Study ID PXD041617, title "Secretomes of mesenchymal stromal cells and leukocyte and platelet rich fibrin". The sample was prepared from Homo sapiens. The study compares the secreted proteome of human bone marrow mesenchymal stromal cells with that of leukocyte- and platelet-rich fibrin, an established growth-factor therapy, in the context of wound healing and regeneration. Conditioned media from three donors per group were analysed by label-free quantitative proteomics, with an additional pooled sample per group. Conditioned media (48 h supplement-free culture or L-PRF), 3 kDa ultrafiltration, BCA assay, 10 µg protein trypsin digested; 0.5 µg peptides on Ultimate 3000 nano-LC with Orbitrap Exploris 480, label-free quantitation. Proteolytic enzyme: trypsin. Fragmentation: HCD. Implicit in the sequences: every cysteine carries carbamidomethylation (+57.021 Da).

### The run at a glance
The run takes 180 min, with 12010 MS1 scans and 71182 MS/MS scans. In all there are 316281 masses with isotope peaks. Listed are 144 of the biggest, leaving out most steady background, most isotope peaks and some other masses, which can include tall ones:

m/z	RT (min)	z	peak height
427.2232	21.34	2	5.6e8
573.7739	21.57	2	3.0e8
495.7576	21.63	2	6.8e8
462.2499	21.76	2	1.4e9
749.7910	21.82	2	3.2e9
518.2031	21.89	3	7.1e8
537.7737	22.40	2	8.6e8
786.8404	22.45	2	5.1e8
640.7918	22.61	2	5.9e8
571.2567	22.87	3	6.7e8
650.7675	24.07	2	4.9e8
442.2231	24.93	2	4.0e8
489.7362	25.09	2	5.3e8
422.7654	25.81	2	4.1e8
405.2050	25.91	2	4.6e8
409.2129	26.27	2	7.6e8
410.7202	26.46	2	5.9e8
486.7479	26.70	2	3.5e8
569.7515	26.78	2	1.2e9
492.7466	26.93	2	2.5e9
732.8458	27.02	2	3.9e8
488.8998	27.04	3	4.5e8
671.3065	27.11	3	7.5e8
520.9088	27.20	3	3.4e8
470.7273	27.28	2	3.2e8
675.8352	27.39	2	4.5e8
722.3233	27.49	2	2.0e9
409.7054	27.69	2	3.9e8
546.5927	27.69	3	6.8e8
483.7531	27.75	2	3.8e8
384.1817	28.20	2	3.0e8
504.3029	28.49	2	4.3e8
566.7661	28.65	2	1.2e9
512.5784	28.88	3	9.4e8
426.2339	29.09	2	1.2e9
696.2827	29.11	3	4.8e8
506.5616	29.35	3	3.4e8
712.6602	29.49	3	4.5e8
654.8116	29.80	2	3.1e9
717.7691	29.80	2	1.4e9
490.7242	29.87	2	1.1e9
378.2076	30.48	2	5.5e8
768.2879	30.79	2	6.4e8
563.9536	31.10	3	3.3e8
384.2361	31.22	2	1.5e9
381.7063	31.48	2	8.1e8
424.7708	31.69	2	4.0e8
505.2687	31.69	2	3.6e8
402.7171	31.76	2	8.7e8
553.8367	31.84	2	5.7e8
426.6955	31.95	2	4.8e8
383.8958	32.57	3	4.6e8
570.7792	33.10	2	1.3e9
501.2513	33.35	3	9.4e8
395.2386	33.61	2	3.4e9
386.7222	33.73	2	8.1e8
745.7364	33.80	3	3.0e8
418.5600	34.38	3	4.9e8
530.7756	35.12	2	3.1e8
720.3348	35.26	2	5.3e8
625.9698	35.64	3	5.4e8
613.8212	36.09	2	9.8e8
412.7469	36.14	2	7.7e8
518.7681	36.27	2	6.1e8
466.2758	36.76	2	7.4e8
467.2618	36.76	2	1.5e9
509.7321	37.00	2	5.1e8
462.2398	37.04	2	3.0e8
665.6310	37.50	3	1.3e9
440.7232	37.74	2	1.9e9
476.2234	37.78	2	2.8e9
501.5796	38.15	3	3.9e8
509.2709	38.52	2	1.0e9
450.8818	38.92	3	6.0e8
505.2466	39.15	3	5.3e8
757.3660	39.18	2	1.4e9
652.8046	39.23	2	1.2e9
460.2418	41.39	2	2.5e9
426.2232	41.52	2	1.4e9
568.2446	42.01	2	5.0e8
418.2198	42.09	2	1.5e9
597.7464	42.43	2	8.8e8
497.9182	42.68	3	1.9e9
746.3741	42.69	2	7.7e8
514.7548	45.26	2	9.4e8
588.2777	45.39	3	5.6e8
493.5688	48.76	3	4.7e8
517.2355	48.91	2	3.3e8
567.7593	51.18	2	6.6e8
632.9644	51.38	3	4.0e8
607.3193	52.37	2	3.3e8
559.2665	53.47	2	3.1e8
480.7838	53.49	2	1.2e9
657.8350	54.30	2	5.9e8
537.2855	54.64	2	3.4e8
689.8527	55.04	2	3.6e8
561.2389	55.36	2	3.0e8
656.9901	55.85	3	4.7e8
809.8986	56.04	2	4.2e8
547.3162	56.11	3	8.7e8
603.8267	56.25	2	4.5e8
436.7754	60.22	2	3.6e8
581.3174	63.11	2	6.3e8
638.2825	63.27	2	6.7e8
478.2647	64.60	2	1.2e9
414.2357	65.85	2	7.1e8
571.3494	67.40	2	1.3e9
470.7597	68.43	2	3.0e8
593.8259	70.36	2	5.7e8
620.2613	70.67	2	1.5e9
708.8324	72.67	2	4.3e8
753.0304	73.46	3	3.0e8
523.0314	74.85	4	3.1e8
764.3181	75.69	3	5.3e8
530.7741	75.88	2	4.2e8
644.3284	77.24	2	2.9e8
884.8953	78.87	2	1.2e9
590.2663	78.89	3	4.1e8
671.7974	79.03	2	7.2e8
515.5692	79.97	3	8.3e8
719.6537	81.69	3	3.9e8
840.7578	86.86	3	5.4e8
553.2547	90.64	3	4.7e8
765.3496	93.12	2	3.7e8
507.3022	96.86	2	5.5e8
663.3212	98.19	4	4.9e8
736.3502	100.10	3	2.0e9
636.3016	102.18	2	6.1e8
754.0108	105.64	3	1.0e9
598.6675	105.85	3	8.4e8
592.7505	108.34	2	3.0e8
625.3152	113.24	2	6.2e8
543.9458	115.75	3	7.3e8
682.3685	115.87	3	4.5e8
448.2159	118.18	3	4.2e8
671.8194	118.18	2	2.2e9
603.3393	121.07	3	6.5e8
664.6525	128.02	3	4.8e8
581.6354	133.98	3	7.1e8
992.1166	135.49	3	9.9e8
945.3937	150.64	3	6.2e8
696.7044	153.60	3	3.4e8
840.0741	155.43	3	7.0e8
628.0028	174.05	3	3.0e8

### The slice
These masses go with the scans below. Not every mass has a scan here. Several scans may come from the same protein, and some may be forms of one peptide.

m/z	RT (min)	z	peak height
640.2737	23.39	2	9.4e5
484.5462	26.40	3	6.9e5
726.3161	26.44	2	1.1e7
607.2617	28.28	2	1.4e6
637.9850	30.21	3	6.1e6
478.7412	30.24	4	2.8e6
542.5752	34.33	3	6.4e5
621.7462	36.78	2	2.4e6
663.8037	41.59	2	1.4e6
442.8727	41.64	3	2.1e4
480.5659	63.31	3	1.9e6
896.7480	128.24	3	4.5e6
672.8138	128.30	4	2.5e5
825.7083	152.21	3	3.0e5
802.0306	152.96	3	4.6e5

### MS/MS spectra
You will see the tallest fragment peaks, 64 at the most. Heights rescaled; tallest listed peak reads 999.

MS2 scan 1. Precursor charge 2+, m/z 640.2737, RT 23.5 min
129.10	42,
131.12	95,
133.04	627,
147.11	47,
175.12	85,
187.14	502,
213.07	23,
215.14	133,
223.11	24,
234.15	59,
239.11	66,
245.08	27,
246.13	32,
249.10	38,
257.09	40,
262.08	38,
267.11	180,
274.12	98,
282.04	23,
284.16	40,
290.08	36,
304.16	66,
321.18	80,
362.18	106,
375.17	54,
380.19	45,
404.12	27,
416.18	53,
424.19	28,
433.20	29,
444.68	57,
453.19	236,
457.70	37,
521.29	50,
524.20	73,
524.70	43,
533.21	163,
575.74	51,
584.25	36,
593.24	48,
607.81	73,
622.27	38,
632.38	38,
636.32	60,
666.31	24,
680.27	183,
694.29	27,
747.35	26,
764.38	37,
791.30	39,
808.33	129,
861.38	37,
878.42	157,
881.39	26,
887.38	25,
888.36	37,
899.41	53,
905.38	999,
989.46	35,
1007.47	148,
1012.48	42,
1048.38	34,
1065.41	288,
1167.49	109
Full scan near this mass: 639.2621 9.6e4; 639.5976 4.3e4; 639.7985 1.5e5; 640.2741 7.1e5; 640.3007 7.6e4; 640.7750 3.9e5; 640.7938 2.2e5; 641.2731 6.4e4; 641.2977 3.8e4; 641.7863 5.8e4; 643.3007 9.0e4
Best hit: TLCPQSCEER, probability 0.99
From: von Willebrand factor (VWF, P04275)
Identified fragments:
129.10	42 none,
131.12	95 none,
133.04	627 Imm-C(cam),
147.11	47 none,
175.12	85 y1,
187.14	502 a2,
213.07	23 none,
215.14	133 b2,
223.11	24 none,
234.15	59 none,
239.11	66 none,
245.08	27 none,
246.13	32 internal LC-CO,
249.10	38 none,
257.09	40 none,
262.08	38 internal CE-CO,
267.11	180 none,
274.12	98 internal LC,
282.04	23 none,
284.16	40 none,
290.08	36 internal CE,
304.16	66 y2,
321.18	80 none,
362.18	106 none,
375.17	54 b3,
380.19	45 none,
404.12	27 none,
416.18	53 y3-NH3,
424.19	28 none,
433.20	29 y3,
444.68	57 y7-NH3^2+,
453.19	236 y7^2+,
457.70	37 none,
521.29	50 none,
524.20	73 y8-H2O^2+,
524.70	43 y8-NH3^2+,
533.21	163 y8^2+,
575.74	51 none,
584.25	36 none,
593.24	48 y4,
607.81	73 none,
622.27	38 none,
632.38	38 none,
636.32	60 none,
666.31	24 none,
680.27	183 y5,
694.29	27 none,
747.35	26 none,
764.38	37 none,
791.30	39 y6-NH3,
808.33	129 y6,
861.38	37 none,
878.42	157 none,
881.39	26 none,
887.38	25 y7-H2O,
888.36	37 y7-NH3,
899.41	53 none,
905.38	999 y7,
989.46	35 none,
1007.47	148 none,
1012.48	42 none,
1048.38	34 y8-NH3,
1065.41	288 y8,
1167.49	109 none

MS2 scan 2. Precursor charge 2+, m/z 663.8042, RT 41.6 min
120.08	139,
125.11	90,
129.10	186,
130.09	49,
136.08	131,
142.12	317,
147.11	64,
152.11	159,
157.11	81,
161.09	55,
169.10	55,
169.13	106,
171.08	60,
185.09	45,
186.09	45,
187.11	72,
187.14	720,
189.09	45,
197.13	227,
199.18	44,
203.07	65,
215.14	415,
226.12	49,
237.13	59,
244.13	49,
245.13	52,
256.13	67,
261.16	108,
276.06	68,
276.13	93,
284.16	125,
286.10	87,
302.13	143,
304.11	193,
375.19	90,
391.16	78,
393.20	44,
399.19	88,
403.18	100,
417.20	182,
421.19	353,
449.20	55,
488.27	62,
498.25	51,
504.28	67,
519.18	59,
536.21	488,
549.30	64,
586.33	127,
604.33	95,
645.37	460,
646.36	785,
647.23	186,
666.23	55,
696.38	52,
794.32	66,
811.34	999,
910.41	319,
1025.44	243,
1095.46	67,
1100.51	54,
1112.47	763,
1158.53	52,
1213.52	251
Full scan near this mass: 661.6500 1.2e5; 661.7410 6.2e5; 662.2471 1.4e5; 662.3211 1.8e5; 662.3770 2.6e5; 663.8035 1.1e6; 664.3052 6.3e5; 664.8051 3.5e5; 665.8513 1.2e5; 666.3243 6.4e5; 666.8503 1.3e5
Best hit: LTSDVFQDCNK, probability 0.99
From: von Willebrand factor (VWF, P04275)
Identified fragments:
120.08	139 Imm-F,
125.11	90 none,
129.10	186 y1-H2O,
130.09	49 y1-NH3,
136.08	131 none,
142.12	317 none,
147.11	64 y1,
152.11	159 none,
157.11	81 none,
161.09	55 internal TS-CO,
169.10	55 none,
169.13	106 none,
171.08	60 internal TS-H2O,
185.09	45 none,
186.09	45 none,
187.11	72 none,
187.14	720 a2,
189.09	45 internal TS,
197.13	227 b2-H2O,
199.18	44 none,
203.07	65 internal SD,
215.14	415 b2,
226.12	49 none,
237.13	59 none,
244.13	49 y2-NH3,
245.13	52 none,
256.13	67 none,
261.16	108 y2,
276.06	68 internal DC,
276.13	93 internal FQ,
284.16	125 b3-H2O,
286.10	87 internal TSD-H2O,
302.13	143 internal SDV,
304.11	193 internal TSD,
375.19	90 none,
391.16	78 internal FQD,
393.20	44 none,
399.19	88 b4-H2O,
403.18	100 internal TSDV,
417.20	182 b4,
421.19	353 y3,
449.20	55 internal SDVF,
488.27	62 none,
498.25	51 b5-H2O,
504.28	67 none,
519.18	59 none,
536.21	488 y4,
549.30	64 none,
586.33	127 none,
604.33	95 none,
645.37	460 none,
646.36	785 none,
647.23	186 none,
666.23	55 none,
696.38	52 none,
794.32	66 y6-NH3,
811.34	999 y6,
910.41	319 y7,
1025.44	243 y8,
1095.46	67 none,
1100.51	54 none,
1112.47	763 y9,
1158.53	52 none,
1213.52	251 y10

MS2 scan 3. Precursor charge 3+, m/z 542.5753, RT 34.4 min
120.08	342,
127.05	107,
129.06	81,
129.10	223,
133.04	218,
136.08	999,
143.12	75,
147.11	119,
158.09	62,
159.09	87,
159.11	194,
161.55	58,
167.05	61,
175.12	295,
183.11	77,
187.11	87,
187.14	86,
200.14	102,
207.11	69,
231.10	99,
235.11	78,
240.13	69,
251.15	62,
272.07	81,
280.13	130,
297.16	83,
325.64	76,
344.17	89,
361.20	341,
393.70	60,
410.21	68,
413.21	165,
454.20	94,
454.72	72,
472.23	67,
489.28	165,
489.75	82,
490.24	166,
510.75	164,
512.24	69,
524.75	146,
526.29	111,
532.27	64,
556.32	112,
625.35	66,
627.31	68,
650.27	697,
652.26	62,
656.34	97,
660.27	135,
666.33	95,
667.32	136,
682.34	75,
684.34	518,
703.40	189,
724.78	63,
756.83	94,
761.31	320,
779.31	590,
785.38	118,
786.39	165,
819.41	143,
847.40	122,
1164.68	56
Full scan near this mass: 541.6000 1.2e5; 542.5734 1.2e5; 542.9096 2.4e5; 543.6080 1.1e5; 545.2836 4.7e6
Best hit: NLRENGYECEWR, probability 0.99
From: von Willebrand factor (VWF, P04275)
Identified fragments:
120.08	342 none,
127.05	107 none,
129.06	81 none,
129.10	223 none,
133.04	218 Imm-C(cam),
136.08	999 Imm-Y,
143.12	75 none,
147.11	119 none,
158.09	62 y1-NH3,
159.09	87 Imm-W,
159.11	194 none,
161.55	58 none,
167.05	61 none,
175.12	295 y1,
183.11	77 none,
187.11	87 none,
187.14	86 none,
200.14	102 a2,
207.11	69 none,
231.10	99 none,
235.11	78 none,
240.13	69 none,
251.15	62 none,
272.07	81 none,
280.13	130 none,
297.16	83 none,
325.64	76 y4^2+,
344.17	89 y2-NH3,
361.20	341 y2,
393.70	60 none,
410.21	68 none,
413.21	165 none,
454.20	94 none,
454.72	72 none,
472.23	67 y3-H2O,
489.28	165 none,
489.75	82 none,
490.24	166 y3,
510.75	164 none,
512.24	69 none,
524.75	146 none,
526.29	111 none,
532.27	64 none,
556.32	112 none,
625.35	66 none,
627.31	68 b5,
650.27	697 y4,
652.26	62 none,
656.34	97 none,
660.27	135 none,
666.33	95 b6-H2O,
667.32	136 b6-NH3,
682.34	75 none,
684.34	518 b6,
703.40	189 none,
724.78	63 none,
756.83	94 none,
761.31	320 y5-H2O,
779.31	590 y5,
785.38	118 none,
786.39	165 none,
819.41	143 a7,
847.40	122 b7,
1164.68	56 none

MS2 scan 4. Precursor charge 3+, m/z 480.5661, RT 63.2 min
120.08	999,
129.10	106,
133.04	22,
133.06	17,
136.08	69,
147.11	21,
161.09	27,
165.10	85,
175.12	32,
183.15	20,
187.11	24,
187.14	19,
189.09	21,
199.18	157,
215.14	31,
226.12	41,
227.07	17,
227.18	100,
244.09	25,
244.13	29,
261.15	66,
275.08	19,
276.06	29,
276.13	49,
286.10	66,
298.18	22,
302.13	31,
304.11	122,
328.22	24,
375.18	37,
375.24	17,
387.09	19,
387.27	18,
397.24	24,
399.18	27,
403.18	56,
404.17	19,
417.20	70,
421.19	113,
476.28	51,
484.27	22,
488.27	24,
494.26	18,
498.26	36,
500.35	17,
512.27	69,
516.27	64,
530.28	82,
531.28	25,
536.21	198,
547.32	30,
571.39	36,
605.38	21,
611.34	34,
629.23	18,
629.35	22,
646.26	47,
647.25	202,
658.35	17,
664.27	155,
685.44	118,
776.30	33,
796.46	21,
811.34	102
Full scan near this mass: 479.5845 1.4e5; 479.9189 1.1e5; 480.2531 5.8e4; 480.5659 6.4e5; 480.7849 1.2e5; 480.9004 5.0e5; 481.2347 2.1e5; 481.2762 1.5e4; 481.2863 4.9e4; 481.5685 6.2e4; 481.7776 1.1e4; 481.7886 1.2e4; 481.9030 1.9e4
Against scan 2, the neutral mass is about 113.08 Da heavier. Recurring here: scan 2's y1, y2, y3, y4 and y6. Shifted by that mass: scan 2's b2 to 328.22 (b3 here), b4 to 530.28 (b5 here).
Best hit: ILTSDVFQDCNK, probability 0.99
From: von Willebrand factor (VWF, P04275)
Identified fragments:
120.08	999 Imm-F,
129.10	106 y1-H2O,
133.04	22 Imm-C(cam),
133.06	17 none,
136.08	69 none,
147.11	21 y1,
161.09	27 internal TS-CO,
165.10	85 none,
175.12	32 none,
183.15	20 none,
187.11	24 none,
187.14	19 internal LT-CO,
189.09	21 internal TS,
199.18	157 a2,
215.14	31 internal LT,
226.12	41 none,
227.07	17 none,
227.18	100 b2,
244.09	25 internal QD,
244.13	29 y2-NH3,
261.15	66 y2,
275.08	19 internal CN,
276.06	29 internal DC,
276.13	49 none,
286.10	66 internal TSD-H2O,
298.18	22 none,
302.13	31 internal SDV,
304.11	122 internal TSD,
328.22	24 b3,
375.18	37 none,
375.24	17 none,
387.09	19 none,
387.27	18 none,
397.24	24 b4-H2O,
399.18	27 none,
403.18	56 internal TSDV,
404.17	19 none,
417.20	70 internal LTSD,
421.19	113 y3,
476.28	51 none,
484.27	22 none,
488.27	24 none,
494.26	18 none,
498.26	36 none,
500.35	17 none,
512.27	69 b5-H2O,
516.27	64 none,
530.28	82 b5,
531.28	25 none,
536.21	198 y4,
547.32	30 none,
571.39	36 none,
605.38	21 none,
611.34	34 b6-H2O,
629.23	18 none,
629.35	22 b6,
646.26	47 y5-H2O,
647.25	202 y5-NH3,
658.35	17 none,
664.27	155 y5,
685.44	118 none,
776.30	33 none,
796.46	21 none,
811.34	102 y6
Further peaks fit a co-eluting peptide: FQNALLVR, charge 2, m/z 480.79; its peaks: y1 175.12 | b2 276.13 | y3 387.27 | y4 500.35 | y5 571.39 | y6 685.44

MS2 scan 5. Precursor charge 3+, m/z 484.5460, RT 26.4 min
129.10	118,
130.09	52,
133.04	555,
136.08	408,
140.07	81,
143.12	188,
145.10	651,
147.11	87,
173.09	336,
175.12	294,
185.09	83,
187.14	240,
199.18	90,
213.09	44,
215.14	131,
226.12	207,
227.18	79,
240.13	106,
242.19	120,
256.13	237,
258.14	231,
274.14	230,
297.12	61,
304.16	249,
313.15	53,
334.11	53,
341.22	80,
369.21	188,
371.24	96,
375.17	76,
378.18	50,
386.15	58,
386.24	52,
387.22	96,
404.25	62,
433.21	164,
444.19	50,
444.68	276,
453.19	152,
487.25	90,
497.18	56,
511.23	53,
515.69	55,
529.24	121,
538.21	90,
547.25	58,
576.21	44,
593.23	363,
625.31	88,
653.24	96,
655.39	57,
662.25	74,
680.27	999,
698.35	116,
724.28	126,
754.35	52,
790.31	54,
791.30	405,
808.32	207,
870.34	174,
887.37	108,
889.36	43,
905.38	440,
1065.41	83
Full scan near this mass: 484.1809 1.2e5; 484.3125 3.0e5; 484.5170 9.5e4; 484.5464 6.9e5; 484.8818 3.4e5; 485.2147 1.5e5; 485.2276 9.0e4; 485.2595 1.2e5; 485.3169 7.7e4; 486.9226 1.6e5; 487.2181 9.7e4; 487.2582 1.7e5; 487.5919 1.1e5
Compared with scan 1, this peptide measures about 172.08 Da heavier. Recurring here: scan 1's y2, y3, y4, y5, y6, y7, y7^2+ and y8. Shifted by that mass: that scan's b3 to 547.25 (b5 here).
Best hit: TATLCPQSCEER, probability 0.99
From: von Willebrand factor (VWF, P04275)
Identified fragments:
129.10	118 none,
130.09	52 none,
133.04	555 Imm-C(cam),
136.08	408 none,
140.07	81 none,
143.12	188 none,
145.10	651 a2,
147.11	87 none,
173.09	336 b2,
175.12	294 y1,
185.09	83 none,
187.14	240 internal TL-CO,
199.18	90 none,
213.09	44 none,
215.14	131 internal TL,
226.12	207 internal PQ,
227.18	79 none,
240.13	106 none,
242.19	120 none,
256.13	237 b3-H2O,
258.14	231 none,
274.14	230 b3,
297.12	61 y4^2+,
304.16	249 y2,
313.15	53 internal PQS,
334.11	53 none,
341.22	80 none,
369.21	188 b4-H2O,
371.24	96 none,
375.17	76 internal TLC,
378.18	50 none,
386.15	58 internal CPQ,
386.24	52 none,
387.22	96 none,
404.25	62 none,
433.21	164 y3,
444.19	50 y7-H2O^2+,
444.68	276 y7-NH3^2+,
453.19	152 y7^2+,
487.25	90 none,
497.18	56 none,
511.23	53 none,
515.69	55 none,
529.24	121 b5-H2O,
538.21	90 none,
547.25	58 b5,
576.21	44 y4-NH3,
593.23	363 y4,
625.31	88 none,
653.24	96 none,
655.39	57 none,
662.25	74 y5-H2O,
680.27	999 y5,
698.35	116 none,
724.28	126 none,
754.35	52 b7-H2O,
790.31	54 none,
791.30	405 y6-NH3,
808.32	207 y6,
870.34	174 none,
887.37	108 y7-H2O,
889.36	43 none,
905.38	440 y7,
1065.41	83 y8

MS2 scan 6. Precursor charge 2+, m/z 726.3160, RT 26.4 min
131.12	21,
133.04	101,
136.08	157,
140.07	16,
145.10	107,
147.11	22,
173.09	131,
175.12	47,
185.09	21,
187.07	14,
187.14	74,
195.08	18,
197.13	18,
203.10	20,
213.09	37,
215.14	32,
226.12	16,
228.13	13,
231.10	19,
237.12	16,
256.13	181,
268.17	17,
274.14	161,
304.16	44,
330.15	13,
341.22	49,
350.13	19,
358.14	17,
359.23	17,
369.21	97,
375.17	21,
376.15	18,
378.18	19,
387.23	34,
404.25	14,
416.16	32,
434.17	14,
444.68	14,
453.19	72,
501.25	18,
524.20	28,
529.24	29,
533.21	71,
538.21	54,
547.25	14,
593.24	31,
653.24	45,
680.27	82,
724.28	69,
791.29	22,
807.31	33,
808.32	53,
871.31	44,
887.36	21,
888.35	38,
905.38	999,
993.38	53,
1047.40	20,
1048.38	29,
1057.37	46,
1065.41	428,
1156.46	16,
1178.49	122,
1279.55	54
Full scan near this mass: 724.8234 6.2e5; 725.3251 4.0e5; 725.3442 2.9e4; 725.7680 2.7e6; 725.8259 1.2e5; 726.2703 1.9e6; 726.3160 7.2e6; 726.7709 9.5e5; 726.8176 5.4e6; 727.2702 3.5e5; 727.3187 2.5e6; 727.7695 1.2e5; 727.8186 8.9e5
Same neutral mass as scan 5, in a different charge state and at about the same time. Shared peaks include scan 5's b5, y1, y2, y4, y5, y7, y7^2+ and y8.
Best hit: TATLCPQSCEER, probability 0.99
From: von Willebrand factor (VWF, P04275)
Identified fragments:
131.12	21 none,
133.04	101 Imm-C(cam),
136.08	157 none,
140.07	16 none,
145.10	107 a2,
147.11	22 none,
173.09	131 b2,
175.12	47 y1,
185.09	21 none,
187.07	14 none,
187.14	74 internal TL-CO,
195.08	18 none,
197.13	18 internal TL-H2O,
203.10	20 none,
213.09	37 none,
215.14	32 internal TL,
226.12	16 internal PQ,
228.13	13 none,
231.10	19 none,
237.12	16 none,
256.13	181 b3-H2O,
268.17	17 none,
274.14	161 b3,
304.16	44 y2,
330.15	13 none,
341.22	49 none,
350.13	19 none,
358.14	17 none,
359.23	17 a4,
369.21	97 b4-H2O,
375.17	21 internal TLC,
376.15	18 none,
378.18	19 none,
387.23	34 b4,
404.25	14 none,
416.16	32 none,
434.17	14 none,
444.68	14 y7-NH3^2+,
453.19	72 y7^2+,
501.25	18 none,
524.20	28 y8-H2O^2+,
529.24	29 b5-H2O,
533.21	71 y8^2+,
538.21	54 none,
547.25	14 b5,
593.24	31 y4,
653.24	45 none,
680.27	82 y5,
724.28	69 none,
791.29	22 y6-NH3,
807.31	33 none,
808.32	53 none,
871.31	44 none,
887.36	21 y7-H2O,
888.35	38 y7-NH3,
905.38	999 y7,
993.38	53 none,
1047.40	20 y8-H2O,
1048.38	29 y8-NH3,
1057.37	46 none,
1065.41	428 y8,
1156.46	16 none,
1178.49	122 y9,
1279.55	54 y10

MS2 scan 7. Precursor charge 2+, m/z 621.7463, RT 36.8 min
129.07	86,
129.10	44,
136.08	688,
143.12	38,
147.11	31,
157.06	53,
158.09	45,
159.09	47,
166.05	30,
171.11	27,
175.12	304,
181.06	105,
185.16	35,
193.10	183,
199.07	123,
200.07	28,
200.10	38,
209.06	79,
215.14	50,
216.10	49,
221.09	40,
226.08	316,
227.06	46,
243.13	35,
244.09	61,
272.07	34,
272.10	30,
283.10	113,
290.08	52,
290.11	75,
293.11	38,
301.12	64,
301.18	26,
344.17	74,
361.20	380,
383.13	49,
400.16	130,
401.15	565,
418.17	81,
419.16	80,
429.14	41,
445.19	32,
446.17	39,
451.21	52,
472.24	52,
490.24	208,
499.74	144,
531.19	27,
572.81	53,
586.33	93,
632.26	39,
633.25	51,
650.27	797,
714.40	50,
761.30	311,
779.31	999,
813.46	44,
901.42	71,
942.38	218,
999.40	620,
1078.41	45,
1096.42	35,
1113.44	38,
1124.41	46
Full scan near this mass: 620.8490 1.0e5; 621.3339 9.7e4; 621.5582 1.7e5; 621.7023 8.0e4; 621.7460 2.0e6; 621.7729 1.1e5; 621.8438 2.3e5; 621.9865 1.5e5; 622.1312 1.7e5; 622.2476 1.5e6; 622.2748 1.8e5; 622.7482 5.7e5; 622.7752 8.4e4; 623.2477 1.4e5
Compared with scan 3, this peptide measures about 383.23 Da lighter. The peaks in common include that scan's y1, y2, y3, y4 and y5. Moved by the same mass: that scan's b5 to 244.09 (b2 here), b6 to 301.12 (b3 here).
Best hit: ENGYECEWR, probability 0.99
From: von Willebrand factor (VWF, P04275)
Identified fragments:
129.07	86 none,
129.10	44 none,
136.08	688 Imm-Y,
143.12	38 none,
147.11	31 none,
157.06	53 none,
158.09	45 y1-NH3,
159.09	47 Imm-W,
166.05	30 none,
171.11	27 none,
175.12	304 y1,
181.06	105 none,
185.16	35 none,
193.10	183 internal GY-CO,
199.07	123 none,
200.07	28 none,
200.10	38 none,
209.06	79 none,
215.14	50 none,
216.10	49 a2,
221.09	40 internal GY,
226.08	316 b2-H2O,
227.06	46 b2-NH3,
243.13	35 none,
244.09	61 b2,
272.07	34 internal EC-H2O,
272.10	30 none,
283.10	113 b3-H2O,
290.08	52 internal EC,
290.11	75 none,
293.11	38 internal YE,
301.12	64 b3,
301.18	26 none,
344.17	74 y2-NH3,
361.20	380 y2,
383.13	49 none,
400.16	130 none,
401.15	565 none,
418.17	81 none,
419.16	80 none,
429.14	41 none,
445.19	32 none,
446.17	39 b4-H2O,
451.21	52 none,
472.24	52 none,
490.24	208 y3,
499.74	144 none,
531.19	27 none,
572.81	53 none,
586.33	93 none,
632.26	39 y4-H2O,
633.25	51 y4-NH3,
650.27	797 y4,
714.40	50 none,
761.30	311 y5-H2O,
779.31	999 y5,
813.46	44 none,
901.42	71 none,
942.38	218 y6,
999.40	620 y7,
1078.41	45 none,
1096.42	35 y8-NH3,
1113.44	38 y8,
1124.41	46 none

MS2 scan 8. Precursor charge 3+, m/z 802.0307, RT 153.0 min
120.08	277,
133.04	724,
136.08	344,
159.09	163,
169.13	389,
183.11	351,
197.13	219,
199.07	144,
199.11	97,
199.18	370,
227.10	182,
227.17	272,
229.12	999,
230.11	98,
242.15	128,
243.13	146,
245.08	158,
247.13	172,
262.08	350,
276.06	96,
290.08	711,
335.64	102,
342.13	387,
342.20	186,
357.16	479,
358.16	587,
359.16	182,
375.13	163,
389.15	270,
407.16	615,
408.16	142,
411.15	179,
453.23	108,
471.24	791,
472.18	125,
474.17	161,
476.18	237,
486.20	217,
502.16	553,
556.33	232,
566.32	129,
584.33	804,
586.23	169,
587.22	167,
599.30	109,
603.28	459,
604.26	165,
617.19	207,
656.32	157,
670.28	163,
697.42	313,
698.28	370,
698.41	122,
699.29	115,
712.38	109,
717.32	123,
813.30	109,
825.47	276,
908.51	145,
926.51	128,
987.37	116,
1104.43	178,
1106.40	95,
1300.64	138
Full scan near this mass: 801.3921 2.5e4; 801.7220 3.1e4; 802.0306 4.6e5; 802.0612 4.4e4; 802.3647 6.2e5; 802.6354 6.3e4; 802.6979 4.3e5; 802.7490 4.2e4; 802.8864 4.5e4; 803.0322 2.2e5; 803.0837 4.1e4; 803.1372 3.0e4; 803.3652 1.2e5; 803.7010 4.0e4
Best hit: ILDELLQTCVDPEDCPVCEV, probability 0.99
From: von Willebrand factor (VWF, P04275)
Identified fragments:
120.08	277 none,
133.04	724 Imm-C(cam),
136.08	344 none,
159.09	163 none,
169.13	389 none,
183.11	351 none,
197.13	219 none,
199.07	144 none,
199.11	97 none,
199.18	370 a2,
227.10	182 none,
227.17	272 b2,
229.12	999 y2-H2O,
230.11	98 none,
242.15	128 none,
243.13	146 none,
245.08	158 none,
247.13	172 y2,
262.08	350 none,
276.06	96 none,
290.08	711 none,
335.64	102 none,
342.13	387 internal DPE,
342.20	186 b3,
357.16	479 internal CPV,
358.16	587 internal LDE,
359.16	182 none,
375.13	163 internal CVD,
389.15	270 y3-H2O,
407.16	615 y3,
408.16	142 none,
411.15	179 none,
453.23	108 b4-H2O,
471.24	791 b4,
472.18	125 none,
474.17	161 none,
476.18	237 internal TCVD,
486.20	217 internal PVCE,
502.16	553 internal PEDC,
556.33	232 a5,
566.32	129 b5-H2O,
584.33	804 b5,
586.23	169 none,
587.22	167 none,
599.30	109 none,
603.28	459 y5,
604.26	165 none,
617.19	207 none,
656.32	157 none,
670.28	163 none,
697.42	313 b6,
698.28	370 internal PEDCPV,
698.41	122 none,
699.29	115 none,
712.38	109 none,
717.32	123 none,
813.30	109 none,
825.47	276 b7,
908.51	145 b8-H2O,
926.51	128 b8,
987.37	116 none,
1104.43	178 y9,
1106.40	95 none,
1300.64	138 b11

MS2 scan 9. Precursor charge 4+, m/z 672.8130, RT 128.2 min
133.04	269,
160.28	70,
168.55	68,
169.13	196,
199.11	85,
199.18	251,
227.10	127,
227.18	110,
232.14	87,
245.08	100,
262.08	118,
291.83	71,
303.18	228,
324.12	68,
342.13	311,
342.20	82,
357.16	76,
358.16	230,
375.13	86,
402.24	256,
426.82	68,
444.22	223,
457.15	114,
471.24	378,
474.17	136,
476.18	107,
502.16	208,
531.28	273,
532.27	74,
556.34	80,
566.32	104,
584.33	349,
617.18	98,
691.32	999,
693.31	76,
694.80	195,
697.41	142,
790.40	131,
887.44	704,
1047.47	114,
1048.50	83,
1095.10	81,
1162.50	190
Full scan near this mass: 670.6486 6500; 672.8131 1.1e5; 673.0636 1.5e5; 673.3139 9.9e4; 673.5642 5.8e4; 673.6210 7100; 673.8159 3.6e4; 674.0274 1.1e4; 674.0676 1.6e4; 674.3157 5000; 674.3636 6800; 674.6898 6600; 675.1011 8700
Relative to scan 8, this peptide measures about 284.15 Da heavier. Recurring here: that scan's b2, b3, b4, b5 and b6. Moved by the same mass: that scan's y2 to 531.28 (y5 here), y3 to 691.32 (y6 here), y5 to 887.44 (y8 here).
Best hit: ILDELLQTCVDPEDCPVCEVAGR, probability 0.99
From: von Willebrand factor (VWF, P04275)
Identified fragments:
133.04	269 Imm-C(cam),
160.28	70 none,
168.55	68 none,
169.13	196 none,
199.11	85 internal PE-CO,
199.18	251 a2,
227.10	127 internal PE,
227.18	110 b2,
232.14	87 y2,
245.08	100 internal DE,
262.08	118 internal TC,
291.83	71 none,
303.18	228 y3,
324.12	68 internal DPE-H2O,
342.13	311 internal DPE,
342.20	82 b3,
357.16	76 internal CPV,
358.16	230 internal LDE,
375.13	86 internal CVD,
402.24	256 y4,
426.82	68 none,
444.22	223 y8^2+,
457.15	114 internal DPED,
471.24	378 b4,
474.17	136 none,
476.18	107 internal TCVD,
502.16	208 internal PEDC,
531.28	273 y5,
532.27	74 none,
556.34	80 a5,
566.32	104 b5-H2O,
584.33	349 b5,
617.18	98 none,
691.32	999 y6,
693.31	76 none,
694.80	195 y12^2+,
697.41	142 b6,
790.40	131 y7,
887.44	704 y8,
1047.47	114 y9,
1048.50	83 none,
1095.10	81 none,
1162.50	190 y10

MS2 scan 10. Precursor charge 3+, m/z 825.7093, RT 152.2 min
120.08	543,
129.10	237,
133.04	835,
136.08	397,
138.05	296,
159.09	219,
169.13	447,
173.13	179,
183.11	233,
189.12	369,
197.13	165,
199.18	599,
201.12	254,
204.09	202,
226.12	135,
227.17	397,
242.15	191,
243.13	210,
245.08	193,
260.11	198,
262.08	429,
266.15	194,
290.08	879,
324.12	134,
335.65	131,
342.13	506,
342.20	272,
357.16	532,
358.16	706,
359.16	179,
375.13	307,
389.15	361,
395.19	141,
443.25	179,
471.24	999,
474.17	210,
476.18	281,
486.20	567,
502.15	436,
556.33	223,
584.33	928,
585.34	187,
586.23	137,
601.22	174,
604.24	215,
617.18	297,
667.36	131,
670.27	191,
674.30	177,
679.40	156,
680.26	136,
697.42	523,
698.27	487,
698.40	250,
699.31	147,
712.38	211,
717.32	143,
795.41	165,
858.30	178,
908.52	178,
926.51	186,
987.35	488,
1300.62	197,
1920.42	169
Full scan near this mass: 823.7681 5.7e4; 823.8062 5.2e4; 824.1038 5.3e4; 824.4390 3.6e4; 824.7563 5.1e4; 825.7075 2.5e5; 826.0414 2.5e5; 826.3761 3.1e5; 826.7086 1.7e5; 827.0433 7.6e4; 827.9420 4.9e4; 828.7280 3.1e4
Relative to scan 8, the neutral mass is about 71.04 Da heavier. Recurring here: scan 8's b2, b3, b4, b5, b6, b8 and b11. Shifted by that mass: scan 8's y5 to 674.30 (y6 here).
Best hit: ILDELLQTCVDPEDCPVCEVA, probability 0.90
From: von Willebrand factor (VWF, P04275)
Identified fragments:
120.08	543 none,
129.10	237 none,
133.04	835 Imm-C(cam),
136.08	397 none,
138.05	296 none,
159.09	219 none,
169.13	447 none,
173.13	179 none,
183.11	233 none,
189.12	369 y2,
197.13	165 none,
199.18	599 a2,
201.12	254 none,
204.09	202 none,
226.12	135 none,
227.17	397 b2,
242.15	191 none,
243.13	210 none,
245.08	193 none,
260.11	198 none,
262.08	429 none,
266.15	194 none,
290.08	879 none,
324.12	134 internal DPE-H2O,
335.65	131 none,
342.13	506 internal DPE,
342.20	272 b3,
357.16	532 internal CPV,
358.16	706 internal LDE,
359.16	179 none,
375.13	307 internal CVD,
389.15	361 internal VCE,
395.19	141 none,
443.25	179 a4,
471.24	999 b4,
474.17	210 none,
476.18	281 internal TCVD,
486.20	567 internal PVCE,
502.15	436 internal PEDC,
556.33	223 a5,
584.33	928 b5,
585.34	187 none,
586.23	137 none,
601.22	174 none,
604.24	215 none,
617.18	297 none,
667.36	131 none,
670.27	191 none,
674.30	177 y6,
679.40	156 b6-H2O,
680.26	136 none,
697.42	523 b6,
698.27	487 internal PEDCPV,
698.40	250 none,
699.31	147 none,
712.38	211 none,
717.32	143 none,
795.41	165 none,
858.30	178 none,
908.52	178 b8-H2O,
926.51	186 b8,
987.35	488 none,
1300.62	197 b11,
1920.42	169 none

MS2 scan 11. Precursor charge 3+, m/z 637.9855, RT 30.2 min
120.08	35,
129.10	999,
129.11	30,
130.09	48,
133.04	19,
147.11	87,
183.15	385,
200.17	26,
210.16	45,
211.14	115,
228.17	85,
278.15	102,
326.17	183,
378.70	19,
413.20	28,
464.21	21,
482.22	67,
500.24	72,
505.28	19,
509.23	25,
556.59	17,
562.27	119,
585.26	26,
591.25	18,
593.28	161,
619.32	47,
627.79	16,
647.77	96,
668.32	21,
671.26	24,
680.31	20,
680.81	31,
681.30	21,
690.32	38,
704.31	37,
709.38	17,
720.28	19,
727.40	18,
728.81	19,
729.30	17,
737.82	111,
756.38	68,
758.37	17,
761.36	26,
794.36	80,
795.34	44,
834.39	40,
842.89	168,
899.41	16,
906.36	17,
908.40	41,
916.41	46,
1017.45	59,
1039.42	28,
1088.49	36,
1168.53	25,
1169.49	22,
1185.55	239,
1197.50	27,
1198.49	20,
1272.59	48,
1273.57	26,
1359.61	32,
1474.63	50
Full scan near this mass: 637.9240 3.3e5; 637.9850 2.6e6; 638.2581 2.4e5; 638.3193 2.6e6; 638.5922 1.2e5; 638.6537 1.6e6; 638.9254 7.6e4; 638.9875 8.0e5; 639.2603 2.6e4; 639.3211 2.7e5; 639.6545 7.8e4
Best hit: KVPLDSSPATCHNNIMK, probability 0.99
From: von Willebrand factor (VWF, P04275)
Identified fragments:
120.08	35 none,
129.10	999 y1-H2O,
129.11	30 none,
130.09	48 y1-NH3,
133.04	19 Imm-C(cam),
147.11	87 y1,
183.15	385 none,
200.17	26 a2,
210.16	45 b2-H2O,
211.14	115 b2-NH3,
228.17	85 b2,
278.15	102 y2,
326.17	183 internal PLD,
378.70	19 y6^2+,
413.20	28 internal PLDS,
464.21	21 none,
482.22	67 none,
500.24	72 y8-H2O^2+,
505.28	19 y4,
509.23	25 y8^2+,
556.59	17 none,
562.27	119 y15^3+,
585.26	26 none,
591.25	18 none,
593.28	161 y10^2+,
619.32	47 y5,
627.79	16 y11-H2O^2+,
647.77	96 none,
668.32	21 none,
671.26	24 none,
680.31	20 y12^2+,
680.81	31 y12^2+ 13C,
681.30	21 none,
690.32	38 none,
704.31	37 none,
709.38	17 b7-H2O,
720.28	19 none,
727.40	18 b7,
728.81	19 y13-H2O^2+,
729.30	17 y13-NH3^2+,
737.82	111 y13^2+,
756.38	68 y6,
758.37	17 none,
761.36	26 b14^2+,
794.36	80 y14^2+,
795.34	44 none,
834.39	40 y15-NH3^2+,
842.89	168 y15^2+,
899.41	16 none,
906.36	17 none,
908.40	41 none,
916.41	46 y7,
1017.45	59 y8,
1039.42	28 none,
1088.49	36 y9,
1168.53	25 y10-NH3,
1169.49	22 none,
1185.55	239 y10,
1197.50	27 none,
1198.49	20 none,
1272.59	48 y11,
1273.57	26 none,
1359.61	32 y12,
1474.63	50 y13

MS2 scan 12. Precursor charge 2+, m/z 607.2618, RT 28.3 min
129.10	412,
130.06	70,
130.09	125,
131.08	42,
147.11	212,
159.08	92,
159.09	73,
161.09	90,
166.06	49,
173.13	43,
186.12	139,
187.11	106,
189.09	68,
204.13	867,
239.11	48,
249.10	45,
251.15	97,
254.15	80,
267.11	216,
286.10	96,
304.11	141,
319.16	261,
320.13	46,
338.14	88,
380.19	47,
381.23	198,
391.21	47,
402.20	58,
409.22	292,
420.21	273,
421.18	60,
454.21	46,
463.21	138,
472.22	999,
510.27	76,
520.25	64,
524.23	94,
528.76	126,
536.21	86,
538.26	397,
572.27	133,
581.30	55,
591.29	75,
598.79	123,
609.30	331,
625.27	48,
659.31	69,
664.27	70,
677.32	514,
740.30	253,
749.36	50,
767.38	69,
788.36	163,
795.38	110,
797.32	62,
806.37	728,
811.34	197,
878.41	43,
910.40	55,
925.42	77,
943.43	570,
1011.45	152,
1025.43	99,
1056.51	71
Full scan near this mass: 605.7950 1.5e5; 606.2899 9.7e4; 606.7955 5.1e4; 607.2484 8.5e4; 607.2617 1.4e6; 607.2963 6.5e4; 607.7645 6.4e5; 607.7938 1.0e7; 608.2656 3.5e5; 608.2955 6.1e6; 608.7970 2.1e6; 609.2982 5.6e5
Relative to scan 2, this peptide measures about 113.08 Da lighter. Recurring here: scan 2's y1, y3, y4, y6, y7 and y8. Moved by the same mass: scan 2's b4 to 304.11 (b3 here).
Best hit: TSDVFQDCNK, probability 0.90
From: von Willebrand factor (VWF, P04275)
Identified fragments:
129.10	412 y1-H2O,
130.06	70 none,
130.09	125 y1-NH3,
131.08	42 none,
147.11	212 y1,
159.08	92 none,
159.09	73 none,
161.09	90 a2,
166.06	49 none,
173.13	43 none,
186.12	139 none,
187.11	106 none,
189.09	68 b2,
204.13	867 none,
239.11	48 none,
249.10	45 none,
251.15	97 none,
254.15	80 none,
267.11	216 none,
286.10	96 b3-H2O,
304.11	141 b3,
319.16	261 none,
320.13	46 none,
338.14	88 none,
380.19	47 none,
381.23	198 none,
391.21	47 none,
402.20	58 none,
409.22	292 none,
420.21	273 none,
421.18	60 y3,
454.21	46 none,
463.21	138 none,
472.22	999 none,
510.27	76 none,
520.25	64 none,
524.23	94 none,
528.76	126 none,
536.21	86 y4,
538.26	397 none,
572.27	133 none,
581.30	55 none,
591.29	75 none,
598.79	123 none,
609.30	331 none,
625.27	48 none,
659.31	69 none,
664.27	70 y5,
677.32	514 none,
740.30	253 none,
749.36	50 none,
767.38	69 none,
788.36	163 none,
795.38	110 none,
797.32	62 none,
806.37	728 none,
811.34	197 y6,
878.41	43 none,
910.40	55 y7,
925.42	77 none,
943.43	570 none,
1011.45	152 none,
1025.43	99 y8,
1056.51	71 none

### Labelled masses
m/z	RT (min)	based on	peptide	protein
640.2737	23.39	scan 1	TLCPQSCEER	VWF
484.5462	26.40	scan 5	TATLCPQSCEER	VWF
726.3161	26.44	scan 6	TATLCPQSCEER	VWF
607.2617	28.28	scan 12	TSDVFQDCNK	VWF
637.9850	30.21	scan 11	KVPLDSSPATCHNNIMK	VWF
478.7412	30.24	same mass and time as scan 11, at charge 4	KVPLDSSPATCHNNIMK	VWF
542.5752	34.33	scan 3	NLRENGYECEWR	VWF
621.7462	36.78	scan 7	ENGYECEWR	VWF
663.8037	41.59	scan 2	LTSDVFQDCNK	VWF
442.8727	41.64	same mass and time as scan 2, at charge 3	LTSDVFQDCNK	VWF
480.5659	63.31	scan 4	ILTSDVFQDCNK	VWF
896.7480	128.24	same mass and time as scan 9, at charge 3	ILDELLQTCVDPEDCPVCEVAGR	VWF
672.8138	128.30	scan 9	ILDELLQTCVDPEDCPVCEVAGR	VWF
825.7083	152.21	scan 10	ILDELLQTCVDPEDCPVCEVA	VWF
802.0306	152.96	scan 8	ILDELLQTCVDPEDCPVCEV	VWF

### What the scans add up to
- Scans 1, 2, 3, 4, 5, 6, 7, 8, 9, 10, 11 and 12: 11 peptides of von Willebrand factor (VWF, P04275). These scans cover residues 1036-1052, 1062-1073, 1122-1145 and 1182-1204 of its 2813 residues.